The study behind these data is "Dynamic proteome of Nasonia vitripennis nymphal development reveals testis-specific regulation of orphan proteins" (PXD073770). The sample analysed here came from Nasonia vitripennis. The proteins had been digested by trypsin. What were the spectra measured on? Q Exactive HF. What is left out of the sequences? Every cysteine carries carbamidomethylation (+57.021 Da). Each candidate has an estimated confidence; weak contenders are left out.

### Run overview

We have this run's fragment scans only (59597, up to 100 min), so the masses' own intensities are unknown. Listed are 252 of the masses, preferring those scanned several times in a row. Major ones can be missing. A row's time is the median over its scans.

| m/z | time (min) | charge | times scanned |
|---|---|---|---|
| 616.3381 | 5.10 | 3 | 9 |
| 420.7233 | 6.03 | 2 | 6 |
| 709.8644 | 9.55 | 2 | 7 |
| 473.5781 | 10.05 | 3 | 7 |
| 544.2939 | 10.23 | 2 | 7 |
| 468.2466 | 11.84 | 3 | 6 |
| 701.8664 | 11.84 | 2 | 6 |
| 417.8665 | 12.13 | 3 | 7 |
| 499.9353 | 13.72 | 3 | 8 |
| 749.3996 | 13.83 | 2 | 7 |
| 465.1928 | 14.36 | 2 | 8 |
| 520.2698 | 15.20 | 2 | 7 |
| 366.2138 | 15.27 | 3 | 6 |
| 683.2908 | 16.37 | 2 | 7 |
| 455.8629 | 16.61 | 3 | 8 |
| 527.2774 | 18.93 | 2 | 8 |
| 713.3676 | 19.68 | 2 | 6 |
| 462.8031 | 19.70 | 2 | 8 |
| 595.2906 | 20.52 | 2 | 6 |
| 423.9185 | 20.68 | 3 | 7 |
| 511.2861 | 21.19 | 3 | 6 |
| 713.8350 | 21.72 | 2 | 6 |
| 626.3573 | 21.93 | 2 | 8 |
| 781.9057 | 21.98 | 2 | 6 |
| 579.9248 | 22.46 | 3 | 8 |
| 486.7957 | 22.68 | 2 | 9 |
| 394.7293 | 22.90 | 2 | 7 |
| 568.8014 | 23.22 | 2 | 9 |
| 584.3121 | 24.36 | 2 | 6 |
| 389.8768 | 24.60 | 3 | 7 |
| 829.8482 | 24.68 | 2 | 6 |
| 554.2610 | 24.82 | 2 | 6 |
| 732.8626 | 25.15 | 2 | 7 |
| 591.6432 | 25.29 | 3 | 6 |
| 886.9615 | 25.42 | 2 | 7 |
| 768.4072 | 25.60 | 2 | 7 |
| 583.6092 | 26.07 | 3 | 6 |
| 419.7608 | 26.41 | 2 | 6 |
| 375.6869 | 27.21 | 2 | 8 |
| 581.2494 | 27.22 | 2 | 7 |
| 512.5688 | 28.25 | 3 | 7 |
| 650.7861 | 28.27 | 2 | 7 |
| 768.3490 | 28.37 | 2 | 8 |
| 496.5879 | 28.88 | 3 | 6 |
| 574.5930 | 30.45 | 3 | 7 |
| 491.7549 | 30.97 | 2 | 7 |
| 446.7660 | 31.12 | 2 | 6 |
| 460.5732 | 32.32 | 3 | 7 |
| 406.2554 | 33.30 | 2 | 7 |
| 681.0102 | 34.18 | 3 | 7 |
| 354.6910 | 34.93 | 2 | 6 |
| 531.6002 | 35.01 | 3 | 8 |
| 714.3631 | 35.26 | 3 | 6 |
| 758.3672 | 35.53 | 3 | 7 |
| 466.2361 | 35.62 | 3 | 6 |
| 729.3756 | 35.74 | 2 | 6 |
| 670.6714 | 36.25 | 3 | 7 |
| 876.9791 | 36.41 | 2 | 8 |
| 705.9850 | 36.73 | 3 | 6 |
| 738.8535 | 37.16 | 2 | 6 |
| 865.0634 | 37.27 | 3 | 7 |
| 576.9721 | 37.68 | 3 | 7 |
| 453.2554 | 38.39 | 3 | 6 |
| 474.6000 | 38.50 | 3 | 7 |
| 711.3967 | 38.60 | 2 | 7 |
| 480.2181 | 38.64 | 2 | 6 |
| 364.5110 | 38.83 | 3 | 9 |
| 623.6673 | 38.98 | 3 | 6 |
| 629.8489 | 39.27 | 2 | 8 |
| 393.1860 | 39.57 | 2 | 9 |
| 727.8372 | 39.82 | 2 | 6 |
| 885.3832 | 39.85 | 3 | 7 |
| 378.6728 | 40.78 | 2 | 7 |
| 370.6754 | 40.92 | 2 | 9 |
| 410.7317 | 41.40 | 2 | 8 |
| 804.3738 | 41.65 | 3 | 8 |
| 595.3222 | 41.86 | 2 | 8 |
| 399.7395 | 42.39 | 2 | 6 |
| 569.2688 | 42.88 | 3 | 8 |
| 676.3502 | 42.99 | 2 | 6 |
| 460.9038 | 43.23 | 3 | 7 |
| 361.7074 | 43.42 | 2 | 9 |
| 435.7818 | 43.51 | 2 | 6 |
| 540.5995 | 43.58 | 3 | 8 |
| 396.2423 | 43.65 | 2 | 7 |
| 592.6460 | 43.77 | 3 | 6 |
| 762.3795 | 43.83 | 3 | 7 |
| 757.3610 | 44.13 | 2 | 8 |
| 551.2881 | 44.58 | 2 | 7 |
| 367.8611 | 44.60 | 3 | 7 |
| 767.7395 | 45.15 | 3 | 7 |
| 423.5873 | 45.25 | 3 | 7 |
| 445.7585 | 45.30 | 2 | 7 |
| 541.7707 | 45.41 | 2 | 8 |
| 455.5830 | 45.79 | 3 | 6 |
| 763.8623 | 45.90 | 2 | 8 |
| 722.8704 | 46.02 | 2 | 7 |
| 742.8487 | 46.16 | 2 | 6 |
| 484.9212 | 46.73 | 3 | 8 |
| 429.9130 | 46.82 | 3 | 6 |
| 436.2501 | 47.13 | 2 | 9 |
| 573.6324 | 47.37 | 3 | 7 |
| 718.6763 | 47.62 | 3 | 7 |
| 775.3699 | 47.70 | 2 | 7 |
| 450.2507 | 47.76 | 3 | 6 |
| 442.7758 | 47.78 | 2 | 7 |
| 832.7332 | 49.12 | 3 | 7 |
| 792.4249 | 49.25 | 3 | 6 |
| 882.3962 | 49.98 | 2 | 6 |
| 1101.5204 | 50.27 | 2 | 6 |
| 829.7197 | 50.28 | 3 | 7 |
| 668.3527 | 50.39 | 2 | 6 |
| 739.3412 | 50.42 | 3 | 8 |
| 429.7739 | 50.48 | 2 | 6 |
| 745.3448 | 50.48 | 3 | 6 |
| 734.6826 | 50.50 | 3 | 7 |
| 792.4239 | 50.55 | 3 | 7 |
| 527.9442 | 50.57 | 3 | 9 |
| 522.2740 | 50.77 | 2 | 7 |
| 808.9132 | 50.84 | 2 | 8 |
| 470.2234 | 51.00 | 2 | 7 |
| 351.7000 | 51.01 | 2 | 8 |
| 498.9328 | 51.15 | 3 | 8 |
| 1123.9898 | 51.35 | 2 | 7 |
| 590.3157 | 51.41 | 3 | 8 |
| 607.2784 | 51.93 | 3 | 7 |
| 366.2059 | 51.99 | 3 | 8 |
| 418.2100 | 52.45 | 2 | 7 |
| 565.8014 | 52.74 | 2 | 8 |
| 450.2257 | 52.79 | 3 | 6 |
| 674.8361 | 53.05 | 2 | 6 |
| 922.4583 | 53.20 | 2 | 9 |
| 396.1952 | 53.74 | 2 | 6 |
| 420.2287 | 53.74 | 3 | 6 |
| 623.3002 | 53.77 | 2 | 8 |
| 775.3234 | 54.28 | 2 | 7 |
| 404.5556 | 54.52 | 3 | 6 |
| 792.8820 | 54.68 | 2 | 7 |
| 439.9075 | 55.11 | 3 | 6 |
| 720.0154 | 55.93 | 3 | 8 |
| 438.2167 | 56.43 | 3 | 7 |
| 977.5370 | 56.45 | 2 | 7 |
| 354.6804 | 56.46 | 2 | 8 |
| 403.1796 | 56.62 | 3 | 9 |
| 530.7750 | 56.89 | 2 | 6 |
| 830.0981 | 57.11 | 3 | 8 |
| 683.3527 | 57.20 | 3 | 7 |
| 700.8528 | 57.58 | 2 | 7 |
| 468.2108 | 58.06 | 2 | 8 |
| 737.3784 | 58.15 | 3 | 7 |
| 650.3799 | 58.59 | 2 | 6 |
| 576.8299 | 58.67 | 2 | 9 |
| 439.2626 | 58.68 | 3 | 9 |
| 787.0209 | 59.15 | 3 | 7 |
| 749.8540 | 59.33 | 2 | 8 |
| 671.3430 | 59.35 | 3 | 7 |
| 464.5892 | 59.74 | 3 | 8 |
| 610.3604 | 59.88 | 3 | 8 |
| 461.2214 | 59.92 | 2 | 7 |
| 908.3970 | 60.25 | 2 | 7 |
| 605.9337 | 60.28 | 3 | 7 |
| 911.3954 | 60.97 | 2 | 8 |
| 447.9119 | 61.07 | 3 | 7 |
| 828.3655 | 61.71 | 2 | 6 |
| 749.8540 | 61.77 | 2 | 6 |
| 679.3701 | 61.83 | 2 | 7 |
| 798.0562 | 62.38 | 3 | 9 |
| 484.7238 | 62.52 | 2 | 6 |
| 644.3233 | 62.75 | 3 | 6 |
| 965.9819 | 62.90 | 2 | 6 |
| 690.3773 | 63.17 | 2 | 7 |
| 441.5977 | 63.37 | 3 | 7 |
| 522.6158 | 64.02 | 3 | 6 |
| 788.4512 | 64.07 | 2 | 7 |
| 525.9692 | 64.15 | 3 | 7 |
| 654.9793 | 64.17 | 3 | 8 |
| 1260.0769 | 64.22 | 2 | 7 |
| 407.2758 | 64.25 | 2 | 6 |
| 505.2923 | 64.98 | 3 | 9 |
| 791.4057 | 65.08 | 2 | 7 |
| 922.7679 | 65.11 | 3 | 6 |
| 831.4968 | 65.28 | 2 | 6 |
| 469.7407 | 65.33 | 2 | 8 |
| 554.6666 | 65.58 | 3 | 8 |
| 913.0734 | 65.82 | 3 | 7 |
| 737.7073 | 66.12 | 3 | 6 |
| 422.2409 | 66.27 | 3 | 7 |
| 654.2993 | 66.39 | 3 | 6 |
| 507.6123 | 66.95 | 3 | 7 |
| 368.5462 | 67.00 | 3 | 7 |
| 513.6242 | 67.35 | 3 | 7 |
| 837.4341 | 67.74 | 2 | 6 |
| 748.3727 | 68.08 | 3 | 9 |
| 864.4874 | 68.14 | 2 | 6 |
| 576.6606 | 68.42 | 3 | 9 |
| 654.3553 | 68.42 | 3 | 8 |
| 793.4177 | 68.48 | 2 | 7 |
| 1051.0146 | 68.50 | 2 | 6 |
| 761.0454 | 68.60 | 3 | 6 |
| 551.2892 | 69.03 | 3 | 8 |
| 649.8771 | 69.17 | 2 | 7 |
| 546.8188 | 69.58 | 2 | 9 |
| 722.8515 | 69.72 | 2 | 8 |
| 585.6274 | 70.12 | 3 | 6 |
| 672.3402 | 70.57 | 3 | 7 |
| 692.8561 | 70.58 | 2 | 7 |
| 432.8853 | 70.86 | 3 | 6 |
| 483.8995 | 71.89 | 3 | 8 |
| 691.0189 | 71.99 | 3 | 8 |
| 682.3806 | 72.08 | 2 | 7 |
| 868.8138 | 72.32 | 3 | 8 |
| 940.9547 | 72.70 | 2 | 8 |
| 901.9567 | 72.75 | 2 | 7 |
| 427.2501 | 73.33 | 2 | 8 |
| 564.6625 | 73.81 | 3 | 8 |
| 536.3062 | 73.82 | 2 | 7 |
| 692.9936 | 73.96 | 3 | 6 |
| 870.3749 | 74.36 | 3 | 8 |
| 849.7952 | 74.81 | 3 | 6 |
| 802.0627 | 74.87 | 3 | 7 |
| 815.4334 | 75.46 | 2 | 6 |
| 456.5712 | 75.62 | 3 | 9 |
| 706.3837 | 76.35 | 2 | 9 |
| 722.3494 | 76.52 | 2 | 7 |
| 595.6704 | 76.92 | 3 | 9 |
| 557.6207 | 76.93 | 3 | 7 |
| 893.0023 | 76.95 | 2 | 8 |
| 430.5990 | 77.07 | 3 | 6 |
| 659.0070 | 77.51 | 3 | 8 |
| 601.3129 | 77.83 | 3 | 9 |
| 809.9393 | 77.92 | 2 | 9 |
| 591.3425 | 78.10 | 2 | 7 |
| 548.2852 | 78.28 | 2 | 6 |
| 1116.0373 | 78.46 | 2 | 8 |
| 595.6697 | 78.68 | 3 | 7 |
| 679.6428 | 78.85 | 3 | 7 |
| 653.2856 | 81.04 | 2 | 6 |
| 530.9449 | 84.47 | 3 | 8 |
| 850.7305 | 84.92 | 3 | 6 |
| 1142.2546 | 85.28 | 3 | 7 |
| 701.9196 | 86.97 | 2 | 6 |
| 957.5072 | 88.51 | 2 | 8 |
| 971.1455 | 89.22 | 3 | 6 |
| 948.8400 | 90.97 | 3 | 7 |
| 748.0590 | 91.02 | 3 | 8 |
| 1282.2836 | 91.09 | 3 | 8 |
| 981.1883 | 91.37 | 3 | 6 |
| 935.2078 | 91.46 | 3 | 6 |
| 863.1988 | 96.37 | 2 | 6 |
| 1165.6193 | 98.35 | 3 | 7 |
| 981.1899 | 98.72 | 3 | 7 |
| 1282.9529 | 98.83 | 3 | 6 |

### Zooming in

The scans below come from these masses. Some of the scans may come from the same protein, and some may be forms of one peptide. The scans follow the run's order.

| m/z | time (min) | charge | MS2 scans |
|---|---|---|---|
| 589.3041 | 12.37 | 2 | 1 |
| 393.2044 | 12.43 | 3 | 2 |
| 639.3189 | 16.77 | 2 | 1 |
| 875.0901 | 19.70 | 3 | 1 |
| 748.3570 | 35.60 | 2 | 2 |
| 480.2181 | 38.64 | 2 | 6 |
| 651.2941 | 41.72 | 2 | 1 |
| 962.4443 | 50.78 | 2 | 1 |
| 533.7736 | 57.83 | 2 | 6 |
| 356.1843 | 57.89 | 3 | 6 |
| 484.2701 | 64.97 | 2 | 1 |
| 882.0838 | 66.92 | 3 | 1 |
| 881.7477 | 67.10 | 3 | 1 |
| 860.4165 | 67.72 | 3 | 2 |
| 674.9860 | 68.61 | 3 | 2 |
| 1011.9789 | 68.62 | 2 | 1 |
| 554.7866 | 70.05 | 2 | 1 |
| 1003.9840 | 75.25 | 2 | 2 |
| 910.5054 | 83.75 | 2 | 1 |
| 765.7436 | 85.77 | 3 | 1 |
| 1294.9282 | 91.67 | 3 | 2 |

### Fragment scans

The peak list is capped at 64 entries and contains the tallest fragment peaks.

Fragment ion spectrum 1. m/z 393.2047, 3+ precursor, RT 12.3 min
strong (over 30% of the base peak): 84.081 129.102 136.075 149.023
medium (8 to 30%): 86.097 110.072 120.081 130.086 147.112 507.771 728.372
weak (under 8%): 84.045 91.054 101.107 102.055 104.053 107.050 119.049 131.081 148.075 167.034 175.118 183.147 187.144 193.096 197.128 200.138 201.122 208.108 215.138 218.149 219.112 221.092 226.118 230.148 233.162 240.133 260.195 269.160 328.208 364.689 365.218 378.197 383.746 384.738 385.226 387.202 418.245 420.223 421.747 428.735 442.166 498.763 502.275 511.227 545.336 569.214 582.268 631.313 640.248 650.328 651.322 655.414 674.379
Proposed sequence: YGTKPEHFAK - high, 99%
Source protein: Sterol carrier protein 2 (A0A7M7G887)
Peak annotations: immonium E-H2O 84.045, immonium K-NH3 84.081, immonium K 101.107, immonium E 102.055, immonium H 110.072, immonium F 120.081, y1-H2O 129.102, y1-NH3 130.086, immonium Y 136.075, y1 147.112, a2 193.096, y2-H2O 200.138, y2-NH3 201.122, y2 218.149, internal FA 219.112, b2 221.092, internal TK 230.148, y6^2 364.689, y3 365.218, parent-H2O^3 387.202, y7-NH3^2 420.223, y7^2 428.735, y9-H2O^2 498.763, y4 502.275, y9^2 507.771, internal PEHF 511.227, internal PEHFA 582.268, y5 631.313, y6 728.372

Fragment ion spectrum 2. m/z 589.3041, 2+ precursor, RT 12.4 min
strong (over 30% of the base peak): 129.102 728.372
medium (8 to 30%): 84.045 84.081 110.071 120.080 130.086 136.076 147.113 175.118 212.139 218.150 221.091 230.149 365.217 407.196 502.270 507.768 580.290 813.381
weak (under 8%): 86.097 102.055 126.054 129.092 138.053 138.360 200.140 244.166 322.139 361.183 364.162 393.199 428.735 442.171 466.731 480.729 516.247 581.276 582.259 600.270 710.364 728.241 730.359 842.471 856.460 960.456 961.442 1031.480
Same neutral mass as scan 1, in a different charge state and at about the same time. Recurring here: scan 1's b2, y1, y2, y3, y4, y6, y7^2 and y9^2.
Proposed sequence: YGTKPEHFAK - high, 99%
Source protein: Sterol carrier protein 2 (A0A7M7G887)
Peak annotations: immonium E-H2O 84.045, immonium K-NH3 84.081, immonium E 102.055, immonium H 110.071, immonium F 120.080, y1-H2O 129.102, y1-NH3 130.086, immonium Y 136.076, y1 147.113, y2-H2O 200.140, internal TK-H2O 212.139, y2 218.150, b2 221.091, internal TK 230.149, b3 322.139, internal PEH 364.162, y3 365.217, b7^2 407.196, y7^2 428.735, b8^2 480.729, y4 502.270, y9^2 507.768, b9^2 516.247, parent-H2O^2 580.290, y6-H2O 710.364, y6 728.372, b7 813.381, y7 856.460, b8 960.456, b9 1031.480

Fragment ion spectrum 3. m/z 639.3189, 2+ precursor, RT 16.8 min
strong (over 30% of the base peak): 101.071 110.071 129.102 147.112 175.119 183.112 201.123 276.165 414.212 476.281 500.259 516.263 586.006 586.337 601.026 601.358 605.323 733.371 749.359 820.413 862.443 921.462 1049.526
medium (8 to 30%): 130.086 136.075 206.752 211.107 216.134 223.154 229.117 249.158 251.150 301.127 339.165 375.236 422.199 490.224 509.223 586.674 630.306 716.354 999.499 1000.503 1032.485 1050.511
Proposed sequence: EVQTSQETVTR - high, 99%
Source protein: Lamin Dm0 (100122279, A0A7M7GAW3)
Peak annotations: immonium Q 101.071, y1 175.119, a2 201.123, b2-H2O 211.107, b2 229.117, y2 276.165, b3-H2O 339.165, y3 375.236, y4 476.281, y9-H2O^2 516.263, y5 605.323, parent-H2O^2 630.306, y6-NH3 716.354, y6 733.371, y7 820.413, y8 921.462, y9-NH3 1032.485, y9 1049.526

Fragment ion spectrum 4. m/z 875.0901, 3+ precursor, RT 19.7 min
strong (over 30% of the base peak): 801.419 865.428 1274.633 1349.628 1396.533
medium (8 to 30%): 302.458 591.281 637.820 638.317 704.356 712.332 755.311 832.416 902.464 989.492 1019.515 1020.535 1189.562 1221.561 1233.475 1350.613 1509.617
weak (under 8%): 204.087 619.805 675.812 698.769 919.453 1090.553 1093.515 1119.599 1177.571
Proposed sequence: KAASSTSAQSSSQQPSTSTPIGGNTSR - fairly high, 90%
Source protein: Lamin Dm0 (100122279, A0A7M7GAW3)
Peak annotations: y6 591.281, y13^2 637.820, y13^2 iso1 638.317, b8 704.356, y8 801.419, b9 832.416, y9 902.464, b10 919.453, y10 989.492, y11 1090.553, b12 1093.515, y12 1177.571, b13 1221.561, y13 1274.633, b14 1349.628
Another precursor seems to contribute: IKIYSNCCPHSTDR [z=2] - y6 712.332, y10 1233.475, y11 1396.533, y12 1509.617

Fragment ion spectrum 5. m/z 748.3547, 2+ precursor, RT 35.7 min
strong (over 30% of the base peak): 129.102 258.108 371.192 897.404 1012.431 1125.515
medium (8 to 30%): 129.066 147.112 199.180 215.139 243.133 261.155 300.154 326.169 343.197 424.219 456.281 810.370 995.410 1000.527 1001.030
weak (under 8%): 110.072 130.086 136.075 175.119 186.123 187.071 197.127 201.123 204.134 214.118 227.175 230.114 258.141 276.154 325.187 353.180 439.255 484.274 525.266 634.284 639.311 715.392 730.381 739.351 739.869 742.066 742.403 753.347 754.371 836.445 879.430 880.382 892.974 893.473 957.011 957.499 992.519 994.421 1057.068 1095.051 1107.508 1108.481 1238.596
Proposed sequence: AGELIDSGNNTYGGK - high, 99%
Source protein: Sterol carrier protein 2 (A0A7M7G887)
Peak annotations: b2 129.066, y1-H2O 129.102, y1-NH3 130.086, immonium Y 136.075, y1 147.112, y2-H2O 186.123, internal GE 187.071, internal LI-CO 199.180, y2 204.134, internal EL-CO 215.139, internal LI 227.175, a3 230.114, internal EL 243.133, b3 258.108, y3 261.155, internal GEL 300.154, a4 343.197, b4-H2O 353.180, b4 371.192, y4 424.219, a5 456.281, b5 484.274, y5 525.266, y6 639.311, parent-H2O^2 739.351, y7 753.347, y8 810.370, y9-NH3 880.382, y9 897.404, y10-H2O 994.421, y10-NH3 995.410, y10 1012.431, y11-H2O 1107.508, y11-NH3 1108.481, y11 1125.515, y12 1238.596

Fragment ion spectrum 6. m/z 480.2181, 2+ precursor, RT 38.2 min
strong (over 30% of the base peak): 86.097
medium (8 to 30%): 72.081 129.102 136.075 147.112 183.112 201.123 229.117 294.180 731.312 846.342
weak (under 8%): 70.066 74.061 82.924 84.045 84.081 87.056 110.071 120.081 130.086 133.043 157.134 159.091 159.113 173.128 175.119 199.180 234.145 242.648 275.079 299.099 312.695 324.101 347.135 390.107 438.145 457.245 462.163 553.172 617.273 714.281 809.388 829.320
Proposed sequence: LDNCYFK - high, 99%
Source protein: Uncharacterized protein (A0A7M7IX93)
Peak annotations: immonium K-NH3 84.081, immonium L/I 86.097, immonium N 87.056, immonium F 120.081, y1-H2O 129.102, y1-NH3 130.086, immonium C(cam) 133.043, immonium Y 136.075, y1 147.112, a2 201.123, b2 229.117, internal NC 275.079, y2 294.180, internal CY 324.101, internal DNC 390.107, internal NCY 438.145, y3 457.245, internal DNCY 553.172, y4 617.273, y5 731.312, y6-NH3 829.320, y6 846.342

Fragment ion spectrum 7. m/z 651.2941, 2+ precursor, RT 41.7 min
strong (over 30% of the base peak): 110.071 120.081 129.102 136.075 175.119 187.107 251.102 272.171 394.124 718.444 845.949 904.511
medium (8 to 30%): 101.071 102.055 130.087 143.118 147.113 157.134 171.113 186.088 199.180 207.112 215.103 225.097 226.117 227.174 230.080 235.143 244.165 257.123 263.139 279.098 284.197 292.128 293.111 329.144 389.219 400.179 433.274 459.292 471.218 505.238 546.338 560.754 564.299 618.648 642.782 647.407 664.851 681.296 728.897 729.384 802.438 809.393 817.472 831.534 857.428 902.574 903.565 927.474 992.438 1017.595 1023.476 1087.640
Proposed sequence: DYDVKFSHQY - high, 99%
Source protein: Uncharacterized protein (A0A7M7IX93)
Peak annotations: immonium Q 101.071, immonium H 110.071, immonium F 120.081, immonium Y 136.075, a2 251.102, b2 279.098, y2-H2O 292.128, y2-NH3 293.111, b3 394.124, b9^2 560.754, parent-NH3^2 642.782, y5 681.296, y6 809.393, b8 992.438, y8 1023.476
Another precursor seems to contribute: GLLLSTAVSPSKK [z=2] - y1 147.113, b2 171.113, b3 284.197, y4 459.292, y8 817.472, y9 904.511, y10 1017.595

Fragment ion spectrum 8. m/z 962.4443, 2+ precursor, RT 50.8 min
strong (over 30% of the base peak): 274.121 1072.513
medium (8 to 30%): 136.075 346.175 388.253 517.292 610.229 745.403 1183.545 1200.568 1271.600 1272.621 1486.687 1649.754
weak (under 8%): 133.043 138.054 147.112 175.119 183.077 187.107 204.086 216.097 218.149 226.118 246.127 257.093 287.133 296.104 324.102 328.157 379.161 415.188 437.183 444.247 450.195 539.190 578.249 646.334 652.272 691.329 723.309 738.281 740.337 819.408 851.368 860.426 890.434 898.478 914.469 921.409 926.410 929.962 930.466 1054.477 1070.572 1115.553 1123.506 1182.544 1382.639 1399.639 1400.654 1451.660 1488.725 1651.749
Proposed sequence: ICYSQAQPDDVEEGLAK isolated at M+1 - high, 99%
Source protein: Aminotransferase class I/classII large domain-containing protein (A0A7M7QAB3)
Peak annotations: immonium C(cam) 133.043, immonium Y 136.075, y1 147.112, internal SQ 216.097, y2 218.149, internal QP 226.118, a2 246.127, b2 274.121, internal SQA 287.133, internal CY-CO 296.104, internal CY 324.102, internal QAQ 328.157, internal YSQ 379.161, y4 388.253, internal SQAQ 415.188, b3 437.183, internal YSQA 450.195, y5 517.292, internal CYSQ 539.190, y6 646.334, b5 652.272, y13-H2O^2 691.329, b6 723.309, y7 745.403, b7 851.368, y8 860.426, y10 1072.513, y11-H2O 1182.544, y11-NH3 1183.545, y11 1200.568, y12 1271.600, y13-NH3 1382.639, y13 1399.639, y13 iso1 1400.654, y14 1486.687, y15 1649.754

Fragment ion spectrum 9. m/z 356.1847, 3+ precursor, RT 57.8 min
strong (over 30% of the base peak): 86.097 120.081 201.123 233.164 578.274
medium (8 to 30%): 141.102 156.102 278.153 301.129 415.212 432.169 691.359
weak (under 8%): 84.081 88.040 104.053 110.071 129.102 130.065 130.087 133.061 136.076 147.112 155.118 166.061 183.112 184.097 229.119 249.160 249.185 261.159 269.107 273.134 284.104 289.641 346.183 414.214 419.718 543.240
Proposed sequence: DIFIYHMK - high, 99%
Source protein: Uncharacterized protein (A0A7M7IX93)
Peak annotations: immonium K-NH3 84.081, immonium L/I 86.097, a1 88.040, immonium M 104.053, immonium H 110.071, immonium F 120.081, y1-H2O 129.102, y1-NH3 130.087, immonium Y 136.076, y1 147.112, a2 201.123, b2 229.119, internal IF-CO 233.164, internal IF 261.159, internal HM 269.107, internal YH-CO 273.134, y2 278.153, y4^2 289.641, internal YH 301.129, y5^2 346.183, internal IYH 414.214, y3 415.212, y6^2 419.718, internal YHM 432.169, y4 578.274, y5 691.359

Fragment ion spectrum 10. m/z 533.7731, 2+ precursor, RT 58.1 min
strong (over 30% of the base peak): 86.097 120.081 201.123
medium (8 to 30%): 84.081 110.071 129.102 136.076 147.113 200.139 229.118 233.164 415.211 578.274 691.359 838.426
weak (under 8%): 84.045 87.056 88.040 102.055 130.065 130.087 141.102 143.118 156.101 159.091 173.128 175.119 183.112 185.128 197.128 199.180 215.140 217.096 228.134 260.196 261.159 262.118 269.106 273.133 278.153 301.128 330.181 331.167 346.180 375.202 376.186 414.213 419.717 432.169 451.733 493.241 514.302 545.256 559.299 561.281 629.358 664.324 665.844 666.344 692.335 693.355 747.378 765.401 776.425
The same neutral mass as scan 9, at another charge and at about the same time. The peaks in common include that scan's b2, y1, y2, y3, y4, y5, y5^2 and y6^2.
Proposed sequence: DIFIYHMK - high, 99%
Source protein: Uncharacterized protein (A0A7M7IX93)
Peak annotations: immonium K-NH3 84.081, immonium L/I 86.097, a1 88.040, immonium H 110.071, immonium F 120.081, y1-H2O 129.102, y1-NH3 130.087, immonium Y 136.076, y1 147.113, a2 201.123, b2 229.118, internal IF-CO 233.164, internal IF 261.159, internal HM 269.106, internal YH-CO 273.133, y2 278.153, internal YH 301.128, y5^2 346.180, b3 376.186, internal IYH 414.213, y3 415.211, y6^2 419.717, internal YHM 432.169, internal IYHM 545.256, internal FIYH 561.281, y4 578.274, y5 691.359, y6 838.426

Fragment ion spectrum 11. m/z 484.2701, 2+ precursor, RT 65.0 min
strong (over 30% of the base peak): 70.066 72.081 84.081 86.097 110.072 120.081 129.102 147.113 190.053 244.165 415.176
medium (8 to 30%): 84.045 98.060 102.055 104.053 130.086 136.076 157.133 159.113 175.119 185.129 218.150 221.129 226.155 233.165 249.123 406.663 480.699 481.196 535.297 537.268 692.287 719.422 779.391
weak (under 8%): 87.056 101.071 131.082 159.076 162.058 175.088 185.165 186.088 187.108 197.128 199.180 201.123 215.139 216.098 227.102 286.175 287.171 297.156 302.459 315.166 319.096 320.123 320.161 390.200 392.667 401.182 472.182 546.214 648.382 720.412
Proposed sequence: TFAIVFNR - high, 98%
Source protein: THUMP domain-containing protein (100113661, A0A7M7IVQ8)
Peak annotations: immonium V 72.081, immonium L/I 86.097, immonium N 87.056, immonium F 120.081, y1 175.119, a2 221.129, b2 249.123, b3 320.161, y4 535.297, y5 648.382, y6 719.422

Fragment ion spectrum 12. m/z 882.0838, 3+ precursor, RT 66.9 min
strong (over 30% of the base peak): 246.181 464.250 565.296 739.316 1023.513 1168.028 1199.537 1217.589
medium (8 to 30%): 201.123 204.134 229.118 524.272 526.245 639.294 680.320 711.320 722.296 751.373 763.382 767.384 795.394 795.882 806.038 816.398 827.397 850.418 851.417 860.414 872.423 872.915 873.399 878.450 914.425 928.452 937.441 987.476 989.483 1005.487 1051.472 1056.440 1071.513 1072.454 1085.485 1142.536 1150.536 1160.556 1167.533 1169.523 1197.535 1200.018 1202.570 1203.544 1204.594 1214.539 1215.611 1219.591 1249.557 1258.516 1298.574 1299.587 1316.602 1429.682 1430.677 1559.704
Proposed sequence: LDNCYFKDIFIYHM[Oxidation]KDYDVK isolated at M+1 - high, 99%
Source protein: Uncharacterized protein (A0A7M7IX93)
Peak annotations: a2 201.123, b2 229.118, y2 246.181, y4 524.272, y8^2 526.245, y5 639.294, y6 767.384, parent-CH4SO^3 860.414, y7 914.425, y15^2 989.483, y8 1051.472, b8 1056.440, y17-NH3^2 1142.536, b9 1169.523, y9-NH3 1197.535, b18^2 1199.537, y9 1214.539, b10-H2O 1298.574, b10-NH3 1299.587, b10 1316.602, b11 1429.682, b11 iso1 1430.677

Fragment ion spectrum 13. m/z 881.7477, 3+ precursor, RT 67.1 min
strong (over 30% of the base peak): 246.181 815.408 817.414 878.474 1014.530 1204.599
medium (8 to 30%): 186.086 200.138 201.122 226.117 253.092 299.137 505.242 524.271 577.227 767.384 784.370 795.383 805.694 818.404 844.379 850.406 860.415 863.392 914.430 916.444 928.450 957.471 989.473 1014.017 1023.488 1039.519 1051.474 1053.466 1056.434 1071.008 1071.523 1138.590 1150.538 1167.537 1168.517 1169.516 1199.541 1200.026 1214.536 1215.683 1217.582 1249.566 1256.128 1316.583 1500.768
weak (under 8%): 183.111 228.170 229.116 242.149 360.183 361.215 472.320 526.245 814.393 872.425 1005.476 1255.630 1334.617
Proposed sequence: LDNCYFKDIFIYHM[Oxidation]KDYDVK - high, 99%
Source protein: Uncharacterized protein (A0A7M7IX93)
Peak annotations: a2 201.122, y2-H2O 228.170, b2 229.116, y2 246.181, y3 361.215, y4 524.271, y8^2 526.245, y6 767.384, y7 914.430, y15^2 989.473, y8 1051.474, b8 1056.434, y16^2 1071.008, y9-CH4SO 1150.538, b9 1169.516, b18^2 1199.541, y9 1214.536, b10 1316.583

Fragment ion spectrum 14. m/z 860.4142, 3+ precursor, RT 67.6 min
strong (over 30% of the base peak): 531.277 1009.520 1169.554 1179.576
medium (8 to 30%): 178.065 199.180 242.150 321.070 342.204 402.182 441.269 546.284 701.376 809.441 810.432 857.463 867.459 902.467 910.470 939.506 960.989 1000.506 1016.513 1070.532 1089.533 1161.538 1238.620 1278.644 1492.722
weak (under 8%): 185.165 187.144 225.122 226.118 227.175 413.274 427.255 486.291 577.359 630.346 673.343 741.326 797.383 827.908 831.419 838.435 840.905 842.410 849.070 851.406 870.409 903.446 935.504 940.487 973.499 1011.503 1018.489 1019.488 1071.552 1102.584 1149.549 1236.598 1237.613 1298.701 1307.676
Proposed sequence: LQCCPTSDGSAAVILANEDFVRR - fairly high, 90%
Source protein: Sterol carrier protein 2 (A0A7M7G887)
Peak annotations: b2-NH3 225.122, b2 242.150, b3 402.182, y4 577.359, y15^2 809.441, y17^2 910.470, y18^2 960.989, y19-H2O^2 1000.506, y19^2 1009.520, y20^2 1089.533, y21^2 1169.554

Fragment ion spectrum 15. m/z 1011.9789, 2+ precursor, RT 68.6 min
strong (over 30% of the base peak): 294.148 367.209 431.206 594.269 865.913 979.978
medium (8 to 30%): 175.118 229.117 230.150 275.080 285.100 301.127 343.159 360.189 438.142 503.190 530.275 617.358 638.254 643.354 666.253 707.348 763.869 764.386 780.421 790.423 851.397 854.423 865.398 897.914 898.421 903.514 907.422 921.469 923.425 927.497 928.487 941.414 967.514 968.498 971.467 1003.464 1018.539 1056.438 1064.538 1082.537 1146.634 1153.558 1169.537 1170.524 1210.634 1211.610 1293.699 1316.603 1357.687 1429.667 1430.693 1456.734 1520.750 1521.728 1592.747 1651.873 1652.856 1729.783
Relative to scan 13, this peptide measures about 620.28 Da lighter. Shared peaks include scan 13's b2, b8, b9 and b10. Shifted by that mass: that scan's y7 to 294.148 (y2 here), y8 to 431.206 (y3 here), y9 to 594.269 (y4 here).
Proposed sequence: LDNCYFKDIFIYHM[Oxidation]K - high, 99%
Source protein: Uncharacterized protein (A0A7M7IX93)
Peak annotations: b2 229.117, y2-CH4SO 230.150, internal NC 275.080, internal HM[Oxidation] 285.100, y2 294.148, internal YH 301.127, b3 343.159, y3-CH4SO 367.209, y3 431.206, internal NCY 438.142, b4 503.190, y4 594.269, a5 638.254, y5-CH4SO 643.354, b5 666.253, y5 707.348, y6-CH4SO 790.423, y6 854.423, b13^2 865.398, y13-CH4SO^2 865.913, y13^2 897.914, y13^2 iso1 898.421, b7-H2O 923.425, b7 941.414, y7 967.514, parent-CH4SO^2 979.978, parent-NH3^2 1003.464, b8 1056.438, y8-H2O 1064.538, y8 1082.537, b9 1169.537, y9 1210.634, y10-CH4SO 1293.699, b10 1316.603, y10 1357.687, b11 1429.667, y11 1520.750, b12 1592.747, b13 1729.783

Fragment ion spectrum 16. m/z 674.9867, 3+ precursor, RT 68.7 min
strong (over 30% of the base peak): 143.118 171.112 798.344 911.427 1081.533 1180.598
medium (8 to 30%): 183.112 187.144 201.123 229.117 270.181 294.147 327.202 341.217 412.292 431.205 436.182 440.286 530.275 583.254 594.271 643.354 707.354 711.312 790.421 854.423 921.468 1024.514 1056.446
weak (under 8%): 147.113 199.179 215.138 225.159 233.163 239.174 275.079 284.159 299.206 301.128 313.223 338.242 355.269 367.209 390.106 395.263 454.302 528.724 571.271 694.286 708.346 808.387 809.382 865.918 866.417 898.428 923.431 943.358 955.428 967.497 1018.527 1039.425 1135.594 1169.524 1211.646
Same neutral mass as scan 15, in a different charge state and at about the same time. Shared peaks include that scan's b8, b9, y2, y3, y4, y5, y6 and y7.
Proposed sequence: LDNCYFKDIFIYHM[Oxidation]K - high, 99%
Source protein: Uncharacterized protein (A0A7M7IX93)
Peak annotations: y1 147.113, a2 201.123, b2 229.117, y2 294.147, y3-CH4SO 367.209, y3 431.205, b8^2 528.724, y4 594.271, y5-CH4SO 643.354, y5 707.354, y6-CH4SO 790.421, y6 854.423, y14-CH4SO^2 923.431, y14^2 955.428, y7 967.497, y8-CH4SO 1018.527, b8-NH3 1039.425, b8 1056.446, b9 1169.524
Another precursor seems to contribute: AVVGLISQFCEK [z=2] - b2 171.112, b3 270.181, b4 327.202, y3 436.182, b5 440.286, y4 583.254, y5 711.312, y6 798.344, y7 911.427, y8 1024.514, y9 1081.533, y10 1180.598

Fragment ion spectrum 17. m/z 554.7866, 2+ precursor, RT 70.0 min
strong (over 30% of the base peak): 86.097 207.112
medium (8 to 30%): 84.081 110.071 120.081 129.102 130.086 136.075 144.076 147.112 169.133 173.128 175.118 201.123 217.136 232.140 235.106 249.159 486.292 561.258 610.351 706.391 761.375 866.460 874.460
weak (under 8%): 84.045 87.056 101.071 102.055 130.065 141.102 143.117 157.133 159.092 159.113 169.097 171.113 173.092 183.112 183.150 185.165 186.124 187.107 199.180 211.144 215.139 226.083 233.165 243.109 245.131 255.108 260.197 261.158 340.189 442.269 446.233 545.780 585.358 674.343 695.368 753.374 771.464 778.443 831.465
Proposed sequence: SFLSLDVDGR - high, 99%
Source protein: Aminotransferase class I/classII large domain-containing protein (A0A7M7QAB3)
Peak annotations: immonium L/I 86.097, immonium F 120.081, internal LS-CO 173.128, y1 175.118, internal LS-H2O 183.112, internal LS 201.123, a2 207.112, y2 232.140, internal FL-CO 233.165, b2 235.106, internal FL 261.158, y4 446.233, parent-H2O^2 545.780, y5 561.258, y6 674.343, y7 761.375, y8 874.460

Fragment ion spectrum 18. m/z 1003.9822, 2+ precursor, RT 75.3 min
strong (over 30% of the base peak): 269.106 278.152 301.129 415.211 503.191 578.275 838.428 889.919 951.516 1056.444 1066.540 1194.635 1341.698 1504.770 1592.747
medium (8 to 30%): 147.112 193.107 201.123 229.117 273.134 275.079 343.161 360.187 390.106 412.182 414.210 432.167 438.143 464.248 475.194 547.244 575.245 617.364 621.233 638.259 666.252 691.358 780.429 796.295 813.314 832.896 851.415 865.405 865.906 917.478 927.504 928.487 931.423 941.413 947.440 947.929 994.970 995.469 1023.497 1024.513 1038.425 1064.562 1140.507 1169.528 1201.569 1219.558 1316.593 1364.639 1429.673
Relative to scan 16, the neutral mass is about 15.99 Da lighter. Recurring here: that scan's b2, b8, b9 and y1. Shifted by that mass: that scan's y2 to 278.152, y3 to 415.211, y4 to 578.275, y5 to 691.358, y6 to 838.428.
Proposed sequence: LDNCYFKDIFIYHMK - high, 99%
Source protein: Uncharacterized protein (A0A7M7IX93)
Peak annotations: y1 147.112, a2 201.123, b2 229.117, internal HM 269.106, internal YH-CO 273.134, internal NC 275.079, y2 278.152, internal YH 301.129, b3 343.161, internal DNC 390.106, internal IYH 414.210, y3 415.211, internal YHM 432.167, internal NCY 438.143, a4 475.194, b4 503.191, y4 578.275, a5 638.259, b5 666.252, y5 691.358, b6-NH3 796.295, b6 813.314, y12^2 832.896, y6 838.428, b13^2 865.405, b13^2 iso1 865.906, y13^2 889.919, b7 941.413, y14^2 947.440, y7 951.516, parent-H2O^2 994.970, parent-NH3^2 995.469, b8-H2O 1038.425, b8 1056.444, y8 1066.540, b9 1169.528, y9 1194.635, b10 1316.593, y10 1341.698, b11 1429.673, y11 1504.770, b12 1592.747

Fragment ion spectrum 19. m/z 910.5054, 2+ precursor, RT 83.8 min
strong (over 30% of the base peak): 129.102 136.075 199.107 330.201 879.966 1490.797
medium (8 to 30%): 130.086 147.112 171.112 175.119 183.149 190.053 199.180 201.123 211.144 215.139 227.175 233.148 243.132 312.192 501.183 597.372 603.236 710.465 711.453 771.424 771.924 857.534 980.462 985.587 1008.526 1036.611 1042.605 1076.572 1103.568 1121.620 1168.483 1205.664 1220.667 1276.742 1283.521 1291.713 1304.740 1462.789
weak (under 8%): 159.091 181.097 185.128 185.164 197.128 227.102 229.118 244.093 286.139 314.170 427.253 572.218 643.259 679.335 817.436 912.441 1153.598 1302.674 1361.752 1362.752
Proposed sequence: LRDVILFQGYVGEPTL - high, 99%
Source protein: Serpin domain-containing protein (A0A7M7LQ85)
Peak annotations: immonium Y 136.075, y2-H2O 215.139, y2 233.148, internal VGE 286.139, y3-H2O 312.192, y3 330.201, b5 597.372, b6 710.465, b7 857.534, b8 985.587, b9 1042.605, b10 1205.664, a11 1276.742, b11 1304.740, b12 1361.752, b12 iso1 1362.752, b13 1490.797

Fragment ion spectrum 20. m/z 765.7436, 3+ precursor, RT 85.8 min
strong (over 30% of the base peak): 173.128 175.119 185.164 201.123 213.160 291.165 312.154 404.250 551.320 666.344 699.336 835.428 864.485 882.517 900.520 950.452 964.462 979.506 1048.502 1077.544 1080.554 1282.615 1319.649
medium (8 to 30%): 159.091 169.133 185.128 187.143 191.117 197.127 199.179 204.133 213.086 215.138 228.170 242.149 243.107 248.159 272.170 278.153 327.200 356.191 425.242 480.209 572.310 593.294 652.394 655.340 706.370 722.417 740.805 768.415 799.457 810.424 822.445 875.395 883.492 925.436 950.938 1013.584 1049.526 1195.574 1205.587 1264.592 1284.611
Proposed sequence: VKPDVIFTISDTDVVDFISGK - high, 99%
Source protein: Sterol carrier protein 2 (A0A7M7G887)
Peak annotations: y2 204.133, b2 228.170, y3 291.165, internal PDV 312.154, y4 404.250, y5 551.320, internal PDVIF 572.310, b6 652.394, y6 666.344, b7 799.457, y8 864.485, b8-H2O 882.517, b8-NH3 883.492, b8 900.520, y9 979.506, b9 1013.584, y10 1080.554, y11 1195.574, y12-H2O 1264.592, y12 1282.615

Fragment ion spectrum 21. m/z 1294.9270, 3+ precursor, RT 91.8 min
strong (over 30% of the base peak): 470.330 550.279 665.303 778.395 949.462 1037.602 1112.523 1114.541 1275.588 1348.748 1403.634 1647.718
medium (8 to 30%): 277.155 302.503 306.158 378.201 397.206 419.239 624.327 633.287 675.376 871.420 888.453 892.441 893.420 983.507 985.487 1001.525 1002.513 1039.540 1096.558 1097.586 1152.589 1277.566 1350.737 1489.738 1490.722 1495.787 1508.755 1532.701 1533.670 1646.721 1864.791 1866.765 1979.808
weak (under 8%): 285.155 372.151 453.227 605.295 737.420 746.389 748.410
Proposed sequence: no confident match

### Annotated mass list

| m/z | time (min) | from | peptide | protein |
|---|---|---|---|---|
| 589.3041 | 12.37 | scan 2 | YGTKPEHFAK | Sterol carrier protein 2 (A0A7M7G887) |
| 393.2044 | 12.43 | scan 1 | YGTKPEHFAK | Sterol carrier protein 2 (A0A7M7G887) |
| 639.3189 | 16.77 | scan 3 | EVQTSQETVTR | Lamin Dm0 (A0A7M7GAW3) |
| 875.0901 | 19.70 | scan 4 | KAASSTSAQSSSQQPSTSTPIGGNTSR | Lamin Dm0 (A0A7M7GAW3) |
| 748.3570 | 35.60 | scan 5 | AGELIDSGNNTYGGK | Sterol carrier protein 2 (A0A7M7G887) |
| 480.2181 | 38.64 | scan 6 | LDNCYFK | Uncharacterized protein (A0A7M7IX93) |
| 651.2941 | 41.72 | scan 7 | DYDVKFSHQY | Uncharacterized protein (A0A7M7IX93) |
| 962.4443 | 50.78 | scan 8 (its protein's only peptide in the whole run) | ICYSQAQPDDVEEGLAK isolated at M+1 | Aminotransferase class I/classII large domain-containing protein (A0A7M7QAB3) (rests on one peptide) |
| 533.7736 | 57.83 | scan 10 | DIFIYHMK | Uncharacterized protein (A0A7M7IX93) |
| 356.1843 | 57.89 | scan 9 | DIFIYHMK | Uncharacterized protein (A0A7M7IX93) |
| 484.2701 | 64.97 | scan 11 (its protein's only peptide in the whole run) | TFAIVFNR | THUMP domain-containing protein (A0A7M7IVQ8) (rests on one peptide) |
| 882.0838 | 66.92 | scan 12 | LDNCYFKDIFIYHM[Oxidation]KDYDVK isolated at M+1 | Uncharacterized protein (A0A7M7IX93) |
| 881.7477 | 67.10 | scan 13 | LDNCYFKDIFIYHM[Oxidation]KDYDVK | Uncharacterized protein (A0A7M7IX93) |
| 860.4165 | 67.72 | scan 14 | LQCCPTSDGSAAVILANEDFVRR | Sterol carrier protein 2 (A0A7M7G887) |
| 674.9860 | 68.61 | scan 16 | LDNCYFKDIFIYHM[Oxidation]K | Uncharacterized protein (A0A7M7IX93) |
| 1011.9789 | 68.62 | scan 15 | LDNCYFKDIFIYHM[Oxidation]K | Uncharacterized protein (A0A7M7IX93) |
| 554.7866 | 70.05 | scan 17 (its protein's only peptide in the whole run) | SFLSLDVDGR | Aminotransferase class I/classII large domain-containing protein (A0A7M7QAB3) (rests on one peptide) |
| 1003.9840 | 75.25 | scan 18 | LDNCYFKDIFIYHMK | Uncharacterized protein (A0A7M7IX93) |
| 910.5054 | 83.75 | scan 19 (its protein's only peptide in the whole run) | LRDVILFQGYVGEPTL | Serpin domain-containing protein (A0A7M7LQ85) (rests on one peptide) |
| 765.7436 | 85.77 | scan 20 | VKPDVIFTISDTDVVDFISGK | Sterol carrier protein 2 (A0A7M7G887) |
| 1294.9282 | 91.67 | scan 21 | unassigned | - |

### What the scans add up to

- Scans 1, 2, 5, 14 and 20: 4 peptides of Sterol carrier protein 2 (A0A7M7G887). These scans cover residues 166-175, 214-236, 319-333 and 486-506 of its 548 residues.
- Scans 3 and 4: 2 peptides of Lamin Dm0 (100122279, A0A7M7GAW3). These scans cover residues 8-34 and 82-92 of its 603 residues.
- Scans 6, 7, 9, 10, 12, 13, 15, 16 and 18: 5 peptides of Uncharacterized protein (A0A7M7IX93). These scans cover residues 674-698 of its 698 residues.
- Scans 8 and 17: 2 peptides of Aminotransferase class I/classII large domain-containing protein (A0A7M7QAB3). These scans cover residues 302-311 and 458-474 of its 494 residues.